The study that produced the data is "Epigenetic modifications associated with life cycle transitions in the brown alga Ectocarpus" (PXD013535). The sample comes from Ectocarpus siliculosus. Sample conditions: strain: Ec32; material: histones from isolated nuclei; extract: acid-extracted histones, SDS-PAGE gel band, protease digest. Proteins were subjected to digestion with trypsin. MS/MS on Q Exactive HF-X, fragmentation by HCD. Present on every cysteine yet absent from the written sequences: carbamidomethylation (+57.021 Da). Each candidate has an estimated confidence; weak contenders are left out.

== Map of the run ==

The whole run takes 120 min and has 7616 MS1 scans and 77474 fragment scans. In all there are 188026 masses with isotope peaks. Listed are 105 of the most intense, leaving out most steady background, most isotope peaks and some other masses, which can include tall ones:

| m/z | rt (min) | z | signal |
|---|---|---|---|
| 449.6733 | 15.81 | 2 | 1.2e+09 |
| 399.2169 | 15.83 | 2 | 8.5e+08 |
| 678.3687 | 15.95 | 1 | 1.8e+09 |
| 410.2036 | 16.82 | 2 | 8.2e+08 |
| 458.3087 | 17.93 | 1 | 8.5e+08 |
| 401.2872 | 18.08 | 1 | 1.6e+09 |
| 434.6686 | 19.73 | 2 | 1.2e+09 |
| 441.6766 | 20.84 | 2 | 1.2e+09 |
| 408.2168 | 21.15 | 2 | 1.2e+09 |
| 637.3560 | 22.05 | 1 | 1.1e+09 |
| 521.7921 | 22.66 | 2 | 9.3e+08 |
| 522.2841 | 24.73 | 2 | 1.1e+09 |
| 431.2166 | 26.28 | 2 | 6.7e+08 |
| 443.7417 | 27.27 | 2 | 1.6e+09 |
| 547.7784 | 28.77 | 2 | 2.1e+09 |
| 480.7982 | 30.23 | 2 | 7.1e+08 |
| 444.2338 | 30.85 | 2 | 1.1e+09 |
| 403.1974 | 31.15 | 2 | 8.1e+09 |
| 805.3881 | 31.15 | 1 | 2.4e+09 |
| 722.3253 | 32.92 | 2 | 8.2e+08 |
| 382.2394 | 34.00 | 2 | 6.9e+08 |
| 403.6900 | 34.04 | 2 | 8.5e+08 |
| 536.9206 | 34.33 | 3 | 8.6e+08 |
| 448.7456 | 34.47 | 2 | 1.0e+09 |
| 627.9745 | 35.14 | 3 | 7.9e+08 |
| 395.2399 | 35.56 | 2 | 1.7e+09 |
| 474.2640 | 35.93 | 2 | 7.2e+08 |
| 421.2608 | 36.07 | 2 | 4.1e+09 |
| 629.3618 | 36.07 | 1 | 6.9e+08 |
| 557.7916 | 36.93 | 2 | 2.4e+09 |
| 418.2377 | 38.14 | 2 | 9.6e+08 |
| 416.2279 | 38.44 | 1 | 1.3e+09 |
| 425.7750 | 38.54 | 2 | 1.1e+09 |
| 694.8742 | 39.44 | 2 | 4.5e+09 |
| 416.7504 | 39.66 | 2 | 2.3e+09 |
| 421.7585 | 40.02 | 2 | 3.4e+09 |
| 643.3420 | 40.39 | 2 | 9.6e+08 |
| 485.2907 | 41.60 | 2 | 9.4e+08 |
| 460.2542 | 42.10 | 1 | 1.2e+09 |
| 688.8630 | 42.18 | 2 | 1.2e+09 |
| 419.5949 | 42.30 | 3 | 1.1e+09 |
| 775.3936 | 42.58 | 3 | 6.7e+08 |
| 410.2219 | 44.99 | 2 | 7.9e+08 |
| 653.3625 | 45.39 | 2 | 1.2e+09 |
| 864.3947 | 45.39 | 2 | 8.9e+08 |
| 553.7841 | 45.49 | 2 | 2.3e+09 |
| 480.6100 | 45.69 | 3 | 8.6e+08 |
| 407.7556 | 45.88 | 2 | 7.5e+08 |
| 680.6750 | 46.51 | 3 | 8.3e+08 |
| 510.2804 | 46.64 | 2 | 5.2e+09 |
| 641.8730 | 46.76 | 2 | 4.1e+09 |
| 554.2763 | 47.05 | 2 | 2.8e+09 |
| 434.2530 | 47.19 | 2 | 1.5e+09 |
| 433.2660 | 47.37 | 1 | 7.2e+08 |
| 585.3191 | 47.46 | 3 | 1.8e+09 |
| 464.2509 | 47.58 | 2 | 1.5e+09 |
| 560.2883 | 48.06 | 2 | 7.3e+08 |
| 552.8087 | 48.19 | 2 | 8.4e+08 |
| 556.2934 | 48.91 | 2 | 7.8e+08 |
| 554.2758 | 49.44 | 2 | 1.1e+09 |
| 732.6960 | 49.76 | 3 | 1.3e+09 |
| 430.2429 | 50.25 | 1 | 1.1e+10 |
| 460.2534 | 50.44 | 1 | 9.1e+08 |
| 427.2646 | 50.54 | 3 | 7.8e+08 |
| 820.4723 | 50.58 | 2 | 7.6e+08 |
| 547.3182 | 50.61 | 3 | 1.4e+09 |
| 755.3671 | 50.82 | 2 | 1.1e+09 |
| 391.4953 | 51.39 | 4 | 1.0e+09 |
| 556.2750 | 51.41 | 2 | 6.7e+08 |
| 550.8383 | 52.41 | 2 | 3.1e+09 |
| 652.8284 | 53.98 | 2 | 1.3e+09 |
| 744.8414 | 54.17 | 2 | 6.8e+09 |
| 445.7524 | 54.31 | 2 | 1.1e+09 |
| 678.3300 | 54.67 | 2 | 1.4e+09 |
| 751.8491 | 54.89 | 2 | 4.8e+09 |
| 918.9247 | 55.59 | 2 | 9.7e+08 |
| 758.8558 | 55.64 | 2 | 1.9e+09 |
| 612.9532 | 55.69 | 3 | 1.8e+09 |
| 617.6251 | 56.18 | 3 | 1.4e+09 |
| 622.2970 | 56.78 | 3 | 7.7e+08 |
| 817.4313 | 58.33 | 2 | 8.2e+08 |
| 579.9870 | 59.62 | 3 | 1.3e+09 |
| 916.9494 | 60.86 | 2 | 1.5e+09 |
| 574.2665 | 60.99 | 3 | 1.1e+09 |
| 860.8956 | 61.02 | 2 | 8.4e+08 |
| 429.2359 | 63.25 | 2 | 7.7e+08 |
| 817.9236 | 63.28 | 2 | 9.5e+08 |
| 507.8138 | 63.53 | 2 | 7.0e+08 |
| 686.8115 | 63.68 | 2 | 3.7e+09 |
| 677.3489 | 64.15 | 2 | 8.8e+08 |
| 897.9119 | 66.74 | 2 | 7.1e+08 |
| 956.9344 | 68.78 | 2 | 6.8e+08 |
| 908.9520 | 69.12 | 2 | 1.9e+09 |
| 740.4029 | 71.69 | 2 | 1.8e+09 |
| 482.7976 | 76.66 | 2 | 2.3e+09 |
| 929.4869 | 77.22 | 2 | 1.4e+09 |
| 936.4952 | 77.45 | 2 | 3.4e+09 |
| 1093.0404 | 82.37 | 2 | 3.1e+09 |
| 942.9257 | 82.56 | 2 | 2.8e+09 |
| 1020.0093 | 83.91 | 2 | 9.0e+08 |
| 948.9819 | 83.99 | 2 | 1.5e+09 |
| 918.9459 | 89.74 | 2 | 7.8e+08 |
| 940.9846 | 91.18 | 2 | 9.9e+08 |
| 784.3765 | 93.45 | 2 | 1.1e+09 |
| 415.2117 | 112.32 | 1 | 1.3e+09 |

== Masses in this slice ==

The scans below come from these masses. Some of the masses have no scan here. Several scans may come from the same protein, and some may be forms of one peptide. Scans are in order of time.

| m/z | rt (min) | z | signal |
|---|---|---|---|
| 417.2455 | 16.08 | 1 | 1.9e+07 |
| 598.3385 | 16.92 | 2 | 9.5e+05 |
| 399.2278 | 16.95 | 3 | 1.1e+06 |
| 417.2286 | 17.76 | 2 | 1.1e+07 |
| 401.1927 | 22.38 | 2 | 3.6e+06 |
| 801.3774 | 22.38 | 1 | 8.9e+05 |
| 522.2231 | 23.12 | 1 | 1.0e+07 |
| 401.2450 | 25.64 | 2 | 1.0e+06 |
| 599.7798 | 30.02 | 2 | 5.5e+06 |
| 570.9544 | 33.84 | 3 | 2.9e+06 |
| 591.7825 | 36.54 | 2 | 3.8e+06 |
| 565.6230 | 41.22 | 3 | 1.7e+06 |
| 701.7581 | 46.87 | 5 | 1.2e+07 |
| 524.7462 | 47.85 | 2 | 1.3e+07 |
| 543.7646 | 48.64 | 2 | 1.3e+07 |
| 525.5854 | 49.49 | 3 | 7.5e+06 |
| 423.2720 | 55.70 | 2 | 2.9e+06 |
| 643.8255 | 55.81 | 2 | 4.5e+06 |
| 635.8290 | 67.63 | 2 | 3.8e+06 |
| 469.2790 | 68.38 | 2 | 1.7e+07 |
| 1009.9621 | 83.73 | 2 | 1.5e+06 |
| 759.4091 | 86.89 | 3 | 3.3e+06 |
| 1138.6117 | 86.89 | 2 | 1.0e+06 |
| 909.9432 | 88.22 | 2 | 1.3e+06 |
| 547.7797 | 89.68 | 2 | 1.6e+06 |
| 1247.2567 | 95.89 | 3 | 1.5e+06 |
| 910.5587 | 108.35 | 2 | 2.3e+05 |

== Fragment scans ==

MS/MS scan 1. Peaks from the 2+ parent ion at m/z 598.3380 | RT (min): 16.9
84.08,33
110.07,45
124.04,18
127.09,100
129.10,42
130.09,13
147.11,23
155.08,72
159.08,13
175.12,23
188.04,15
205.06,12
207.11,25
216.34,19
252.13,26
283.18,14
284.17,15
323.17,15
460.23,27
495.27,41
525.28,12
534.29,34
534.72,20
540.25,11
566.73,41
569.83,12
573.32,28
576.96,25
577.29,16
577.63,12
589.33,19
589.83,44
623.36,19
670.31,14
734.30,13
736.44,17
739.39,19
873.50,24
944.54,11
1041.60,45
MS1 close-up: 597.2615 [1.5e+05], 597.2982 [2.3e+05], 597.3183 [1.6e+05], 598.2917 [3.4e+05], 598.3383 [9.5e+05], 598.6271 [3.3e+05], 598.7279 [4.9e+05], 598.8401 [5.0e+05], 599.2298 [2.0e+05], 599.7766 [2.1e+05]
Fragment assignments: 147.11 is y1+ +K | 284.17 is y2+ +H | 495.27 is y4+ +PN | 623.36 is y5+ +K | 736.44 is y6+ +L | 873.50 is y7+ +H | 944.54 is y8+ +A | 1041.60 is y9+ +P | 569.83 is y10++ +P | 155.08 is b2+ +GP | 252.13 is b3+ +P | 323.17 is b4+ +A | 460.23 is b5+ +H | 573.32 is b6+ +L | 525.28 is b10++ | 129.10 is y1-H2O+ | 130.09 is y1-NH3+ | 127.09 is a2+ | 589.33 is prec-H2O++ | 589.83 is prec-NH3++ | 84.08 is Imm-K-NH3 | 110.07 is Imm-H
Peptide matches:
1) GPPAHLKPNHK, probability 99%
From: Similar to Solute carrier family 25 (Mitochondrial carrier citrate transporter), member 1 (Esi_0166_0030, D7FMB0)

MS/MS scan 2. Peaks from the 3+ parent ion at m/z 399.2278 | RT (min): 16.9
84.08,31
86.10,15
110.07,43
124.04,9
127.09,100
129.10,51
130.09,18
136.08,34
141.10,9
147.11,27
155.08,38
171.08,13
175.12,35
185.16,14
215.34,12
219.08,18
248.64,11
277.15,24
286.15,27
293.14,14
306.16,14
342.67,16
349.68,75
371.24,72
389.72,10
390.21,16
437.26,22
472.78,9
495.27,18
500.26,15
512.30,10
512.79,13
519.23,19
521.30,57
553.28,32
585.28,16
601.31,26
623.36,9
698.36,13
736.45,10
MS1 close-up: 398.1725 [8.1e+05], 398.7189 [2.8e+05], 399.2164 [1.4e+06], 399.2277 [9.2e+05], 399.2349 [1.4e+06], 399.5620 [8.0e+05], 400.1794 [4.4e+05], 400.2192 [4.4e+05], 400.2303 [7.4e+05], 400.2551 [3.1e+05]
The same neutral mass as scan 1, at another charge and at about the same time. Shared peaks include that scan's b2+, y1+, y4+, y5+ and y6+.
Fragment assignments: 147.11 is y1+ +K | 495.27 is y4+ +PNH | 623.36 is y5+ +K | 736.45 is y6+ +L | 437.26 is y7++ +H | 472.78 is y8++ +A | 521.30 is y9++ +P | 155.08 is b2+ +GP | 129.10 is y1-H2O+ | 130.09 is y1-NH3+ | 512.79 is y9-NH3++ | 127.09 is a2+ | 306.16 is int(PAH) | 84.08 is Imm-K-NH3 | 86.10 is Imm-L/I | 110.07 is Imm-H
Peptide matches:
1) GPPAHLKPNHK, probability 99%
From: Similar to Solute carrier family 25 (Mitochondrial carrier citrate transporter), member 1 (Esi_0166_0030, D7FMB0)

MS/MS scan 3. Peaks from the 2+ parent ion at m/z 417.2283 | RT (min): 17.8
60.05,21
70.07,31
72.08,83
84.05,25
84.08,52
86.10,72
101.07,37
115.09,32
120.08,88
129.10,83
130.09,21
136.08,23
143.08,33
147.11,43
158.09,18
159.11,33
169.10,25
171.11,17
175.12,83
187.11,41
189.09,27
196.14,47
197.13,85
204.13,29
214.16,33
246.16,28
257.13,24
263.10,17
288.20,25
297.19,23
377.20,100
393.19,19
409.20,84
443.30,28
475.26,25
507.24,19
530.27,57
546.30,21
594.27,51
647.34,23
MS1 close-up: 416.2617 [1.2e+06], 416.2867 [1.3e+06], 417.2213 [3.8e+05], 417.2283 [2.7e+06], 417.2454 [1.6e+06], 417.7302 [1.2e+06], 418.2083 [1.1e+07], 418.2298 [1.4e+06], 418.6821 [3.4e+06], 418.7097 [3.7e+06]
Fragment assignments: 175.12 is y1+ +R | 475.26 is y4+ +QAT | 546.30 is y5+ +A | 647.34 is y6+ +T | 187.11 is b2+ +VS | 158.09 is y1-NH3+ | 169.10 is b2-H2O+ | 159.11 is a2+ | 60.05 is Imm-S | 72.08 is Imm-V | 84.05 is Imm-Q-NH3 | 101.07 is Imm-Q
Peptide matches:
1) VSTAQATR, probability 80%
From: Similar to Solute carrier family 25 (Mitochondrial carrier citrate transporter), member 1 (Esi_0166_0030, D7FMB0), if the peptide is right

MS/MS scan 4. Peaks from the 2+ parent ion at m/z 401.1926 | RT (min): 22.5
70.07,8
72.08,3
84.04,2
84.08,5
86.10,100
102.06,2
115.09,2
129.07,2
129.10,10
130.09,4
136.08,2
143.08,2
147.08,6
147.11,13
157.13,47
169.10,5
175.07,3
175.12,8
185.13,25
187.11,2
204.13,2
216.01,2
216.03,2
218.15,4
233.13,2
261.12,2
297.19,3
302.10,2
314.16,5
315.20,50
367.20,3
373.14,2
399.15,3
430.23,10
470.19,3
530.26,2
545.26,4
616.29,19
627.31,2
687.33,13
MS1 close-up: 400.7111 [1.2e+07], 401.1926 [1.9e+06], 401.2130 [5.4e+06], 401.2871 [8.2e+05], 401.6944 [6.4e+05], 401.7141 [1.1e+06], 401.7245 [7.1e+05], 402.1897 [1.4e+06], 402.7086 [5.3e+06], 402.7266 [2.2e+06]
Fragment assignments: 147.11 is y1+ +K | 204.13 is y2+ +G | 367.20 is y3+ +Y | 530.26 is y4+ +Y | 627.31 is y5+ +P | 314.16 is y5++ | 175.07 is b2+ +SS | 129.10 is y1-H2O+ | 130.09 is y1-NH3+ | 187.11 is y2-NH3+ | 147.08 is a2+ | 70.07 is Imm-P | 84.08 is Imm-K-NH3 | 136.08 is Imm-Y
Peptide matches:
1) SSPYYGK, probability 90%
From: Similar to Solute carrier family 25 (Mitochondrial carrier citrate transporter), member 1 (Esi_0166_0030, D7FMB0)
Likely also present: LAADDPAK/2 at m/z 400.71, with 185.13 is b2+ | 218.15 is y2+ | 315.20 is y3+ | 430.23 is y4+ | 545.26 is y5+ | 616.29 is y6+ | 687.33 is y7+

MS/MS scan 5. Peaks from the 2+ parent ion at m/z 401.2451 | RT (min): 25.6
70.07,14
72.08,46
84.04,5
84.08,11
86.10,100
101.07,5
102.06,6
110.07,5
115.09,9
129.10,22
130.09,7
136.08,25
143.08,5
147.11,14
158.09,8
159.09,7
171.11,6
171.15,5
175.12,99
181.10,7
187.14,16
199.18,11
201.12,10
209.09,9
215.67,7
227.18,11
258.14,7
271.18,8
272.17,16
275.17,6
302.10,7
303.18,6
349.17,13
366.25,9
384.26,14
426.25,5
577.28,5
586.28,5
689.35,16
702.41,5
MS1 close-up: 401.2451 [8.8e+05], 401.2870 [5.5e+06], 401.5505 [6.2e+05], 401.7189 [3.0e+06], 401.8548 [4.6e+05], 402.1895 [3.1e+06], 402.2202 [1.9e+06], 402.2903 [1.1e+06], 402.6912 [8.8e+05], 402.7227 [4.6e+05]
Fragment assignments: 147.11 is y1+ +K | 702.41 is y7+ | 258.14 is b3+ +VGT | 130.09 is y1-NH3+ | 129.10 is a2+ | 72.08 is Imm-V | 84.04 is Imm-Q-NH3 | 84.08 is Imm-K-NH3 | 86.10 is Imm-L/I | 101.07 is Imm-Q
Peptide matches:
1) VGTGQVIK, probability 90%
From: peptidylprolyl isomerase (FKB2, D7FVA7)

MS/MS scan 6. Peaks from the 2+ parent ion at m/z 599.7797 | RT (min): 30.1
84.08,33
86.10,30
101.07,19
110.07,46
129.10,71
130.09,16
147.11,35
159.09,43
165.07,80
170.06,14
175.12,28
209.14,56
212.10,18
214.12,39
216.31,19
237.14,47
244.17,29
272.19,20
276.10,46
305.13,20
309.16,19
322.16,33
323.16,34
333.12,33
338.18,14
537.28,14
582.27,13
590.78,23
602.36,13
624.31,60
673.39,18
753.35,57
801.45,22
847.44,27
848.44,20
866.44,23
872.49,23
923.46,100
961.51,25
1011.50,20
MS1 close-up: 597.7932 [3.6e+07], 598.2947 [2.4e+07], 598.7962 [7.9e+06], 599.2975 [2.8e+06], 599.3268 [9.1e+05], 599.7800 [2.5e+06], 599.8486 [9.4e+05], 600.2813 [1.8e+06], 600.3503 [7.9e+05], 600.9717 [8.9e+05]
Fragment assignments: 175.12 is y1+ +R | 338.18 is y2+ +Y | 537.28 is y4+ +AQ | 624.31 is y5+ +S | 753.35 is y6+ +E | 866.44 is y7+ +L | 923.46 is y8+ +G | 276.10 is b2+ +M(ox)Q | 333.12 is b3+ +G | 848.44 is y7-H2O+ | 212.10 is b2-CH4SO+ | 305.13 is a3+ | 86.10 is Imm-L/I | 101.07 is Imm-Q
Peptide matches:
1) M(ox)QGLESAQYR, probability 99%
From: Similar to Solute carrier family 25 (Mitochondrial carrier citrate transporter), member 1 (Esi_0166_0030, D7FMB0)
Likely also present: AAALAQAAIDRK/2 at m/z 599.85, with 147.11 is y1+ | 214.12 is b3+ | 602.36 is y5+ | 801.45 is y7+ | 872.49 is y8+

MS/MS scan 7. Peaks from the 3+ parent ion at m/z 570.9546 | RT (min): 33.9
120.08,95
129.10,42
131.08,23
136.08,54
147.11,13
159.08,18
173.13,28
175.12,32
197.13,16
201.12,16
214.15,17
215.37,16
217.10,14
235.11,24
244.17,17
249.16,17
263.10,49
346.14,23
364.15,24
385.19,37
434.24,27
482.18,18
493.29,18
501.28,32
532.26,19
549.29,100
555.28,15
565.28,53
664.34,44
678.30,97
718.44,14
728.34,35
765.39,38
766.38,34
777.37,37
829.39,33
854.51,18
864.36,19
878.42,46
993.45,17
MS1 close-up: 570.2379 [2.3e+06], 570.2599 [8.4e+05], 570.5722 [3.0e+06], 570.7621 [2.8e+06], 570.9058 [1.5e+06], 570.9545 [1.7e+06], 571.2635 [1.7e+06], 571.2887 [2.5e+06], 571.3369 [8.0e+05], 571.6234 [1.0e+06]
Fragment assignments: 175.12 is y1+ +R | 565.28 is y5+ | 728.34 is y6+ +Y | 829.39 is y7+ +T | 501.28 is y5-CH4SO+ | 664.34 is y6-CH4SO+ | 555.28 is b5-NH3+ | 765.39 is b7-H2O+ | 766.38 is b7-NH3+ | 214.15 is a2+ | 136.08 is Imm-Y
Peptide matches:
1) QLSKDPNVTYGSVM(ox)R, probability 90%
From: Similar to Solute carrier family 25 (Mitochondrial carrier citrate transporter), member 1 (Esi_0166_0030, D7FMB0)

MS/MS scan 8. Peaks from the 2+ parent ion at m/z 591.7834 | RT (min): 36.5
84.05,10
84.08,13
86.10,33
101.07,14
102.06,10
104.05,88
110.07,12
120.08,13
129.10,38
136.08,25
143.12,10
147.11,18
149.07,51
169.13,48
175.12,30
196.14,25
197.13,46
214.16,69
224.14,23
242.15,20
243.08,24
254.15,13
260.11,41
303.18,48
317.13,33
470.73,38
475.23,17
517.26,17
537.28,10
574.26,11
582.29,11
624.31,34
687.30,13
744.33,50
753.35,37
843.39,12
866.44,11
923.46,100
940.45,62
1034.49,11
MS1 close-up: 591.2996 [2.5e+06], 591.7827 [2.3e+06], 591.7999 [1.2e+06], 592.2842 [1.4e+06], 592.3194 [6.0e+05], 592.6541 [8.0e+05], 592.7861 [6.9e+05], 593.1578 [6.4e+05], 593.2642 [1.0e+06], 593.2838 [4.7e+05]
Compared with scan 6, this peptide measures about 15.99 Da lighter. The peaks in common include scan 6's y1+, y4+, y5+, y6+, y7+ and y8+. Shifted by that mass: that scan's b2+ to 260.11, b3+ to 317.13.
Fragment assignments: 175.12 is y1+ +R | 537.28 is y4+ +AQY | 624.31 is y5+ +S | 753.35 is y6+ +E | 866.44 is y7+ +L | 923.46 is y8+ +G | 260.11 is b2+ +MQ | 317.13 is b3+ +G | 1034.49 is y9-NH3+ | 517.26 is y9-H2O++ | 243.08 is b2-NH3+ | 84.05 is Imm-E-H2O | 86.10 is Imm-L/I | 101.07 is Imm-Q | 102.06 is Imm-E | 104.05 is Imm-M | 136.08 is Imm-Y
Peptide matches:
1) MQGLESAQYR, probability 99%
From: Similar to Solute carrier family 25 (Mitochondrial carrier citrate transporter), member 1 (Esi_0166_0030, D7FMB0)

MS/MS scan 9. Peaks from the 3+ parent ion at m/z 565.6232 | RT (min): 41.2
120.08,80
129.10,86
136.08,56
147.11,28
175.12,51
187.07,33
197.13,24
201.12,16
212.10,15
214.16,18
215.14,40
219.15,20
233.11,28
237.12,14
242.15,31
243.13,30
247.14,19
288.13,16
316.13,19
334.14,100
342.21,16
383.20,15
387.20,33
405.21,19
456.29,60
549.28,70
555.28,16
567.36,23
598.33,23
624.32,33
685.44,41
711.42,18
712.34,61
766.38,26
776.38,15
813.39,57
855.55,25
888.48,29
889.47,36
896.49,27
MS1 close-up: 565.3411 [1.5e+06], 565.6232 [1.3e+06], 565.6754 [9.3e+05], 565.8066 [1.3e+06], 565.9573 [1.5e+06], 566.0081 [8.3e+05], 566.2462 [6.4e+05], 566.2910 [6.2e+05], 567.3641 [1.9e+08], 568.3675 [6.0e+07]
Against scan 7, this peptide measures about 15.99 Da lighter. Recurring here: that scan's y1+. Shifted by that mass: that scan's y5+ to 549.28, y6+ to 712.34, y7+ to 813.39.
Fragment assignments: 175.12 is y1+ +R | 549.28 is y5+ | 712.34 is y6+ +Y | 813.39 is y7+ +T | 242.15 is b2+ +QL | 555.28 is b5-NH3+ | 766.38 is b7-NH3+ | 383.20 is b7-H2O++ | 214.16 is a2+ | 136.08 is Imm-Y
Peptide matches:
1) QLSKDPNVTYGSVMR, probability 90%
From: Similar to Solute carrier family 25 (Mitochondrial carrier citrate transporter), member 1 (Esi_0166_0030, D7FMB0)
Likely also present: VLRDNIQGITKPAIR/3 at m/z 565.34, with 456.29 is y4+ | 598.33 is b5+ | 685.44 is y6+ | 711.42 is b6+ | 855.55 is y8+ | 896.49 is b8+

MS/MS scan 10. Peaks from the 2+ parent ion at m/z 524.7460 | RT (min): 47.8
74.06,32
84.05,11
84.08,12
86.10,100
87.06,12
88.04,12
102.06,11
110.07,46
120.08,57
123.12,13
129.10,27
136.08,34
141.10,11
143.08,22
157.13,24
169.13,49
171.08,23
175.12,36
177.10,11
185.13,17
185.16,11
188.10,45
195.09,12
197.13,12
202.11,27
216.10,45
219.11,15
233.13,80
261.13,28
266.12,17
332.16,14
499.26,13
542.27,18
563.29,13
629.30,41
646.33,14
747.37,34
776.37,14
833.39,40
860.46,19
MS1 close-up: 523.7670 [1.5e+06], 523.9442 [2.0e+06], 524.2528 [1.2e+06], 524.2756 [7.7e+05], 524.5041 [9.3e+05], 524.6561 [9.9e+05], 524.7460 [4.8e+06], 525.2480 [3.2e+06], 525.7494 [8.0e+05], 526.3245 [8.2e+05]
Fragment assignments: 175.12 is y1+ +R | 542.27 is y4+ +GFY | 629.30 is y5+ +S | 776.37 is y6+ +F | 833.39 is y7+ +G | 216.10 is b2+ +NT | 87.06 is a1+ | 188.10 is a2+ | 74.06 is Imm-T | 120.08 is Imm-F | 136.08 is Imm-Y
Peptide matches:
1) NTGFSGFYR, probability 99%
From: Similar to Solute carrier family 25 (Mitochondrial carrier citrate transporter), member 1 (Esi_0166_0030, D7FMB0)

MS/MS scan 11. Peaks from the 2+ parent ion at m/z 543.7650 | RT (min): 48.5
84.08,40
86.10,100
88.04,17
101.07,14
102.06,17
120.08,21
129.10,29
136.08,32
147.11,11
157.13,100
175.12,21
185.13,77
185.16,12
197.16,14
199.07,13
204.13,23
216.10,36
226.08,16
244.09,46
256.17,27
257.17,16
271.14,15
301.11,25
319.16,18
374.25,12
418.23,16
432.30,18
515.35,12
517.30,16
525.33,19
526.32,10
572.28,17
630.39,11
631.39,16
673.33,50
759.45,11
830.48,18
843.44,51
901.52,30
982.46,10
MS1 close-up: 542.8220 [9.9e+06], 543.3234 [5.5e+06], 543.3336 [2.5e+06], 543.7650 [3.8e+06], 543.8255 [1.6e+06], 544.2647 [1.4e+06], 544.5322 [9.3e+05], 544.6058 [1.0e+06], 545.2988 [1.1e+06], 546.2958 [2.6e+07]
Fragment assignments: 175.12 is y1+ +R | 572.28 is y4+ +SFY | 673.33 is y5+ +T | 843.44 is y7+ +GI | 244.09 is b2+ +NE | 301.11 is b3+ +G | 226.08 is b2-H2O+ | 216.10 is a2+ | 86.10 is Imm-L/I | 102.06 is Imm-E | 120.08 is Imm-F | 136.08 is Imm-Y
Peptide matches:
1) NEGITSFYR, probability 99%
From: Similar to Solute carrier family 25 (Mitochondrial carrier citrate transporter), member 1 (Esi_0166_0030, D7FMB0)

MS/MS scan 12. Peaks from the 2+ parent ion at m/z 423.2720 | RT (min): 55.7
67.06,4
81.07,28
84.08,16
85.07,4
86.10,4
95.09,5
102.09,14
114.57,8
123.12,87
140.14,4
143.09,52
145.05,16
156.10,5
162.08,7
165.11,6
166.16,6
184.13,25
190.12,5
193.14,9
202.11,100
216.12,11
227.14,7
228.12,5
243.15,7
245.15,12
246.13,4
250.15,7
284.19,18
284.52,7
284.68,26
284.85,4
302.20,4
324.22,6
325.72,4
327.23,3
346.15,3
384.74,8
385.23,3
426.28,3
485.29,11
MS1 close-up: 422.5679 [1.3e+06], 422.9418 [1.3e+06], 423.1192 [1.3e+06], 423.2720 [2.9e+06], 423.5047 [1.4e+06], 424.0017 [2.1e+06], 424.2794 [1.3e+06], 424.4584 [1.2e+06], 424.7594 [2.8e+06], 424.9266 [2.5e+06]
Fragment assignments: -
Peptide matches: unassigned

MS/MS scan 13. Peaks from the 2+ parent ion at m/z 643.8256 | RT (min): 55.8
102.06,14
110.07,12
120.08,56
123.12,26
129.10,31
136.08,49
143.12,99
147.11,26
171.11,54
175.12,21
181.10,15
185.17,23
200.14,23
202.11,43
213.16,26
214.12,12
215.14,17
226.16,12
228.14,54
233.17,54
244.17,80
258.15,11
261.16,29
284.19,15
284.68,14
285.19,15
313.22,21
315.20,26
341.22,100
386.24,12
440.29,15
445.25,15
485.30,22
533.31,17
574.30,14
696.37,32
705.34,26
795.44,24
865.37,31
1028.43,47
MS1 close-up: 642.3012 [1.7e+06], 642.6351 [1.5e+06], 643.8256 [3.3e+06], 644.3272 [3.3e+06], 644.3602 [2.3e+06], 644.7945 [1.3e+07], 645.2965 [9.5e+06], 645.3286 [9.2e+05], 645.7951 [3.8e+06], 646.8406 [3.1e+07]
Fragment assignments: 147.11 is y1+ +K | 244.17 is y2+ +P | 315.20 is y3+ +A | 386.24 is y4+ +A | 533.31 is y5+ +F | 696.37 is y6+ +Y | 795.44 is y7+ +V | 171.11 is b2+ +GL | 258.15 is b3+ +S | 129.10 is y1-H2O+ | 226.16 is y2-H2O+ | 143.12 is a2+ | 120.08 is Imm-F | 136.08 is Imm-Y
Peptide matches:
1) GLSSM(ox)VYFAAPK, probability 99%
From: Similar to Solute carrier family 25 (Mitochondrial carrier citrate transporter), member 1 (Esi_0166_0030, D7FMB0)
Likely also present: FLYCMEGVNR/2 at m/z 644.79, with 175.12 is y1+ | 261.16 is b2+ | 445.25 is y4+ | 574.30 is y5+ | 705.34 is y6+ | 865.37 is y7+ | 1028.43 is y8+

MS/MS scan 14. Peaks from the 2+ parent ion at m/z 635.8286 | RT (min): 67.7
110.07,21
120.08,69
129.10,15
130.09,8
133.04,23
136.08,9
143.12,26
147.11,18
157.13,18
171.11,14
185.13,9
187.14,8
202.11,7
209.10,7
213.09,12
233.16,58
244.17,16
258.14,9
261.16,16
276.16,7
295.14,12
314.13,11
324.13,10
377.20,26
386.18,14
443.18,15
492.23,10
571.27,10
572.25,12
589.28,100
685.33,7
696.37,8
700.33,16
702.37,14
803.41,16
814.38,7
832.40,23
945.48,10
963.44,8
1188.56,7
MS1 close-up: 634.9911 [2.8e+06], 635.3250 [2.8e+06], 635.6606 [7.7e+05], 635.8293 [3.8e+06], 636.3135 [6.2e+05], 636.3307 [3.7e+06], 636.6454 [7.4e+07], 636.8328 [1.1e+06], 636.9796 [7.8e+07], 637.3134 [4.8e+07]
Compared with scan 13, this peptide measures about 15.99 Da lighter. Shared peaks include scan 13's b2+, b3+, y1+, y2+ and y6+.
Fragment assignments: 147.11 is y1+ +K | 244.17 is y2+ +P | 696.37 is y6+ | 171.11 is b2+ +GL | 258.14 is b3+ +S | 129.10 is y1-H2O+ | 130.09 is y1-NH3+ | 143.12 is a2+ | 120.08 is Imm-F | 136.08 is Imm-Y
Peptide matches:
1) GLSSMVYFAAPK, probability 90%
From: Similar to Solute carrier family 25 (Mitochondrial carrier citrate transporter), member 1 (Esi_0166_0030, D7FMB0)
Likely also present: LFTFHADICTLPDTEK/3 at m/z 636.64, with 261.16 is b2+ | 276.16 is y2+ | 377.20 is y3+ | 492.23 is y4+ | 589.28 is y5+ | 702.37 is y6+ | 803.41 is y7+ | 832.40 is b7+ | 945.48 is b8+ | 963.44 is y8+

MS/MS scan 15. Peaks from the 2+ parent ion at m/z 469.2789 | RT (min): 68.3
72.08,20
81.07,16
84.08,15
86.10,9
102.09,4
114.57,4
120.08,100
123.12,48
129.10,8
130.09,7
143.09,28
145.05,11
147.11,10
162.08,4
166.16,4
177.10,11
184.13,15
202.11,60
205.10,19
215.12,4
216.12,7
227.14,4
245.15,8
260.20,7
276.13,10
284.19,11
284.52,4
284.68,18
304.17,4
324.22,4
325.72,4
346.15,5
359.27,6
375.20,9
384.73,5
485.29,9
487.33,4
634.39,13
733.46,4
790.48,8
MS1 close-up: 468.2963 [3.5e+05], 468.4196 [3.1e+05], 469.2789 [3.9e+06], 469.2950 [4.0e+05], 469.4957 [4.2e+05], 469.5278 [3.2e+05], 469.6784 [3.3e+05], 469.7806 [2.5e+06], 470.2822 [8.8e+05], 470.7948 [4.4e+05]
Fragment assignments: 147.11 is y1+ +K | 260.20 is y2+ +L | 359.27 is y3+ +V | 487.33 is y4+ +Q | 634.39 is y5+ +F | 733.46 is y6+ +V | 790.48 is y7+ +G | 205.10 is b2+ +FG | 304.17 is b3+ +V | 129.10 is y1-H2O+ | 130.09 is y1-NH3+ | 177.10 is a2+ | 276.13 is int(FQ) | 375.20 is int(VFQ) | 72.08 is Imm-V | 84.08 is Imm-K-NH3 | 86.10 is Imm-L/I | 120.08 is Imm-F
Peptide matches:
1) FGVFQVLK, probability 99%
From: Similar to Solute carrier family 25 (Mitochondrial carrier citrate transporter), member 1 (Esi_0166_0030, D7FMB0)

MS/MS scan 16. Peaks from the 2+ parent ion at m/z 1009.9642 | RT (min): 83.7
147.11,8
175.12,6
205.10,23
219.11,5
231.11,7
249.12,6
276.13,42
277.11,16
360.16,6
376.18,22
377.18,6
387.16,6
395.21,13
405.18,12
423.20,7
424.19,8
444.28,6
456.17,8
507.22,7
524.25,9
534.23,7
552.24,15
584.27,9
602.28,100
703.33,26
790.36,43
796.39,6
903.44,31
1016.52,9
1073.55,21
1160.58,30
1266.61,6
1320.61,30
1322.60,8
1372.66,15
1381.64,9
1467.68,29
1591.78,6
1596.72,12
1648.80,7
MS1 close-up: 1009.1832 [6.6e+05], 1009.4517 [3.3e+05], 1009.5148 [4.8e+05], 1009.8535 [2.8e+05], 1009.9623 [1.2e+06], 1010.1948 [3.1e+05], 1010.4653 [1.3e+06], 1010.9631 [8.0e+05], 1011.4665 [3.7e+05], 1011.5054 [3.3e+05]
Fragment assignments: 147.11 is y1+ +K | 376.18 is y4+ +GGD | 602.28 is y6+ +PE | 703.33 is y7+ +T | 790.36 is y8+ +S | 903.44 is y9+ +L | 1016.52 is y10+ +L | 1073.55 is y11+ +G | 1160.58 is y12+ +S | 1320.61 is y13+ +C | 1467.68 is y14+ +F | 1596.72 is y15+ +E | 205.10 is b2+ +FG | 276.13 is b3+ +A | 423.20 is b4+ +F | 552.24 is b5+ +E | 584.27 is y6-H2O+ | 534.23 is b5-H2O+ | 395.21 is a4+ | 524.25 is a5+ | 219.11 is int(AF) | 405.18 is int(GAFE) | 424.19 is int(FEF) | 456.17 is int(PEGGD)
Peptide matches:
1) FGAFEFCSGLLSTPEGGDK, probability 99%
From: Similar to Solute carrier family 25 (Mitochondrial carrier citrate transporter), member 1 (Esi_0166_0030, D7FMB0)

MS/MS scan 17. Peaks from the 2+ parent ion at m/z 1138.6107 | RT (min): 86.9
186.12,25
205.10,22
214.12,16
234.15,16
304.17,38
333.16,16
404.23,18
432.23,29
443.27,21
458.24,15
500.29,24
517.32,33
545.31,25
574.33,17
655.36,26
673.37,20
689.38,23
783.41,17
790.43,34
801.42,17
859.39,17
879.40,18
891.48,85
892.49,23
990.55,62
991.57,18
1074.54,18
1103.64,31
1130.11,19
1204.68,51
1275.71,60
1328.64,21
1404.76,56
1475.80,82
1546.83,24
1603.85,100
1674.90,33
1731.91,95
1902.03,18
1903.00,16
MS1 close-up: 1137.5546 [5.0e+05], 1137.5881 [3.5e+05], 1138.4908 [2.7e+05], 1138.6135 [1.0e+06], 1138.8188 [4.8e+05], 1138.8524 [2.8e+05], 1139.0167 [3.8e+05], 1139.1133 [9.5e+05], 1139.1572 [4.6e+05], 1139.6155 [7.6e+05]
Fragment assignments: 689.38 is y6+ | 790.43 is y7+ +T | 891.48 is y8+ +T | 990.55 is y9+ +V | 1103.64 is y10+ +L | 1204.68 is y11+ +T | 1275.71 is y12+ +A | 1404.76 is y13+ +E | 1475.80 is y14+ +A | 1546.83 is y15+ +A | 1603.85 is y16+ +G | 1674.90 is y17+ +A | 1731.91 is y18+ +G | 1902.03 is y20+ +GL | 205.10 is b2+ +GF | 304.17 is b3+ +V | 432.23 is b5+ +AG | 545.31 is b6+ +L | 673.37 is b8+ +GA | 801.42 is b10+ +GA | 655.36 is b8-H2O+ | 783.41 is b10-H2O+ | 404.23 is a5+ | 517.32 is a6+ | 1130.11 is prec-NH3++
Peptide matches:
1) GFVAGLGAGAAEATLVTTAQETIK, probability 99%
From: Similar to Solute carrier family 25 (Mitochondrial carrier citrate transporter), member 1 (Esi_0166_0030, D7FMB0)

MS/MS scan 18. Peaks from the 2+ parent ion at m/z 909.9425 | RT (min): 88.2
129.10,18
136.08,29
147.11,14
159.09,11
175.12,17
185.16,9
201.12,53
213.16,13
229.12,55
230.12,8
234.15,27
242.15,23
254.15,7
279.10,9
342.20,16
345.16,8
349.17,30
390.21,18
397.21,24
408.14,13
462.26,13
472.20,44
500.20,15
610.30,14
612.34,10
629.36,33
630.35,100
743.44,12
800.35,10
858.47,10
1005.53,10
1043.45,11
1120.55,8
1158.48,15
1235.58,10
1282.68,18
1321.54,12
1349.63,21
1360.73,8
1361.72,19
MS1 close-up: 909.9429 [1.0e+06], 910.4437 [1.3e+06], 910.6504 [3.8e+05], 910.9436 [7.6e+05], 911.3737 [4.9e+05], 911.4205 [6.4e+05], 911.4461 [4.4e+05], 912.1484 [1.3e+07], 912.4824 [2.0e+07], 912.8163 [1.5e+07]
Fragment assignments: -
Peptide matches: no reliable match

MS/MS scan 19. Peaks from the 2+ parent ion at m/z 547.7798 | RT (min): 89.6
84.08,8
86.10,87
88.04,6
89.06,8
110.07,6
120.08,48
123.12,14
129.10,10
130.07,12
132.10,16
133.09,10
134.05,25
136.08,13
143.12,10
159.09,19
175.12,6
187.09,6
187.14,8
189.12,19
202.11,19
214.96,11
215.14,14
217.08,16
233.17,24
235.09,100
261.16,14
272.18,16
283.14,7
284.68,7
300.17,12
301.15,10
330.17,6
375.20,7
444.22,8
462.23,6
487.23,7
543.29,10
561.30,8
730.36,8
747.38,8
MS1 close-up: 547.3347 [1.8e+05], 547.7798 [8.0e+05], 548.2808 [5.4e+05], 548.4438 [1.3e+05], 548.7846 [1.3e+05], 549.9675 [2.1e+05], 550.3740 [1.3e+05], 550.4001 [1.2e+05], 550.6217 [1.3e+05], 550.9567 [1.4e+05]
Fragment assignments: 134.05 is y1+ +D | 235.09 is y2+ +T | 261.16 is b2+ +FL | 375.20 is b3+ +N | 462.23 is b4+ +S | 561.30 is b5+ +V | 747.38 is b6+ +W | 217.08 is y2-H2O+ | 330.17 is y3-H2O+ | 444.22 is b4-H2O+ | 543.29 is b5-H2O+ | 730.36 is b6-NH3+ | 233.17 is a2+ | 187.14 is int(IT-CO) | 215.14 is int(IT) | 272.18 is int(WI-CO) | 283.14 is int(NSV-H2O) | 300.17 is int(WI) | 301.15 is int(NSV) | 487.23 is int(NSVW) | 86.10 is Imm-L/I | 88.04 is Imm-D | 120.08 is Imm-F | 159.09 is Imm-W
Peptide matches:
1) FLNSVWITD, probability 99%
From: Similar to Solute carrier family 25 (Mitochondrial carrier citrate transporter), member 1 (Esi_0166_0030, D7FMB0)

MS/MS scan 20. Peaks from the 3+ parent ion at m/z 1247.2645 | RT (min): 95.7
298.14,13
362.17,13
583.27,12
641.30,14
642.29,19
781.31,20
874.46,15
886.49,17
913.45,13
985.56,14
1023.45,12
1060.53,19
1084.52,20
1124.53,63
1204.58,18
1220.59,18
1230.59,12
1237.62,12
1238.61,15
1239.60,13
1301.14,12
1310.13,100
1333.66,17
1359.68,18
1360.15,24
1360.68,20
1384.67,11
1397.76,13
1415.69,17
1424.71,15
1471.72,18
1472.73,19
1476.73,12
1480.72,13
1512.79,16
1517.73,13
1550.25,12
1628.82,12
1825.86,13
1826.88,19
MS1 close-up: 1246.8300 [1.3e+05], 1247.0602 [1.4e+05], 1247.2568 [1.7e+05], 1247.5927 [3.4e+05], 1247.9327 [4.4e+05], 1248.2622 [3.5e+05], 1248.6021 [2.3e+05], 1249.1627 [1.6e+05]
Fragment assignments: -
Peptide matches: none found

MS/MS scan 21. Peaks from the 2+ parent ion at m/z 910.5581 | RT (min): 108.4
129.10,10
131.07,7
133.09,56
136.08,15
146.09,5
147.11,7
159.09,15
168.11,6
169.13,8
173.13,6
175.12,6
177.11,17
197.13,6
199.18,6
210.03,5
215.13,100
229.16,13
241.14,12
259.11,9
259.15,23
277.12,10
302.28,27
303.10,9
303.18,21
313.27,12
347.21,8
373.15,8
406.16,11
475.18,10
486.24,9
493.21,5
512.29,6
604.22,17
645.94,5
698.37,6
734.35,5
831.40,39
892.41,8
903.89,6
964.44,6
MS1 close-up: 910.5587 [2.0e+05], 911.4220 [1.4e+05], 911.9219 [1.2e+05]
Fragment assignments: -
Peptide matches: not identified

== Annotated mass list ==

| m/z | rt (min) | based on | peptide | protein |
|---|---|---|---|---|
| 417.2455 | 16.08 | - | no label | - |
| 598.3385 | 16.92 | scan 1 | GPPAHLKPNHK | Similar to Solute carrier family 25 (Mitochondrial carrier citrate transporter), member 1 (D7FMB0) |
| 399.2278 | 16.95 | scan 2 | GPPAHLKPNHK | Similar to Solute carrier family 25 (Mitochondrial carrier citrate transporter), member 1 (D7FMB0) |
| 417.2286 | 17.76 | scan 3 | VSTAQATR (uncertain) | Similar to Solute carrier family 25 (Mitochondrial carrier citrate transporter), member 1 (D7FMB0), if the peptide is right |
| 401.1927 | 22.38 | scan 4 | SSPYYGK | Similar to Solute carrier family 25 (Mitochondrial carrier citrate transporter), member 1 (D7FMB0) |
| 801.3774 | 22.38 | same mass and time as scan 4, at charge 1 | SSPYYGK | Similar to Solute carrier family 25 (Mitochondrial carrier citrate transporter), member 1 (D7FMB0) |
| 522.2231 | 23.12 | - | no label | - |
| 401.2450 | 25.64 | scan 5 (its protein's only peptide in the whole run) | VGTGQVIK | FKB2 (rests on one peptide) |
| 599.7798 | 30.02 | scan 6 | M(ox)QGLESAQYR | Similar to Solute carrier family 25 (Mitochondrial carrier citrate transporter), member 1 (D7FMB0) |
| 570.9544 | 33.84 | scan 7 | QLSKDPNVTYGSVM(ox)R | Similar to Solute carrier family 25 (Mitochondrial carrier citrate transporter), member 1 (D7FMB0) |
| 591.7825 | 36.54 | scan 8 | MQGLESAQYR | Similar to Solute carrier family 25 (Mitochondrial carrier citrate transporter), member 1 (D7FMB0) |
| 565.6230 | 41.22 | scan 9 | QLSKDPNVTYGSVMR | Similar to Solute carrier family 25 (Mitochondrial carrier citrate transporter), member 1 (D7FMB0) |
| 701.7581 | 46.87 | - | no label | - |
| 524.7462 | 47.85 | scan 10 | NTGFSGFYR | Similar to Solute carrier family 25 (Mitochondrial carrier citrate transporter), member 1 (D7FMB0) |
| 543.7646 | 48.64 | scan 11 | NEGITSFYR | Similar to Solute carrier family 25 (Mitochondrial carrier citrate transporter), member 1 (D7FMB0) |
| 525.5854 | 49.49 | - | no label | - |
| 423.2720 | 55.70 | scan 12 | no label | - |
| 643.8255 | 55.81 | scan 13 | GLSSM(ox)VYFAAPK | Similar to Solute carrier family 25 (Mitochondrial carrier citrate transporter), member 1 (D7FMB0) |
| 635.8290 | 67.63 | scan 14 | GLSSMVYFAAPK | Similar to Solute carrier family 25 (Mitochondrial carrier citrate transporter), member 1 (D7FMB0) |
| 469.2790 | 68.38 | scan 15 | FGVFQVLK | Similar to Solute carrier family 25 (Mitochondrial carrier citrate transporter), member 1 (D7FMB0) |
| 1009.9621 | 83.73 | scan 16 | FGAFEFCSGLLSTPEGGDK | Similar to Solute carrier family 25 (Mitochondrial carrier citrate transporter), member 1 (D7FMB0) |
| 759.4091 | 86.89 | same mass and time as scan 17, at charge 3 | GFVAGLGAGAAEATLVTTAQETIK | Similar to Solute carrier family 25 (Mitochondrial carrier citrate transporter), member 1 (D7FMB0) |
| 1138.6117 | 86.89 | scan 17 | GFVAGLGAGAAEATLVTTAQETIK | Similar to Solute carrier family 25 (Mitochondrial carrier citrate transporter), member 1 (D7FMB0) |
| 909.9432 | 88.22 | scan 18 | no label | - |
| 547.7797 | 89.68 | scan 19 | FLNSVWITD | Similar to Solute carrier family 25 (Mitochondrial carrier citrate transporter), member 1 (D7FMB0) |
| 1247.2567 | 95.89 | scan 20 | no label | - |
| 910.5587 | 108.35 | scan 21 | no label | - |

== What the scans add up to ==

- Scans 1, 2, 4, 6, 7, 8, 9, 10, 11, 13, 14, 15, 16, 17 and 19: 11 peptides of Similar to Solute carrier family 25 (Mitochondrial carrier citrate transporter), member 1 (Esi_0166_0030, D7FMB0). These scans cover residues 2-12, 41-55, 60-80, 85-103, 111-134, 184-198, 229-238, 250-258 and 284-292 of its 292 residues. Scan 3 may belong here too.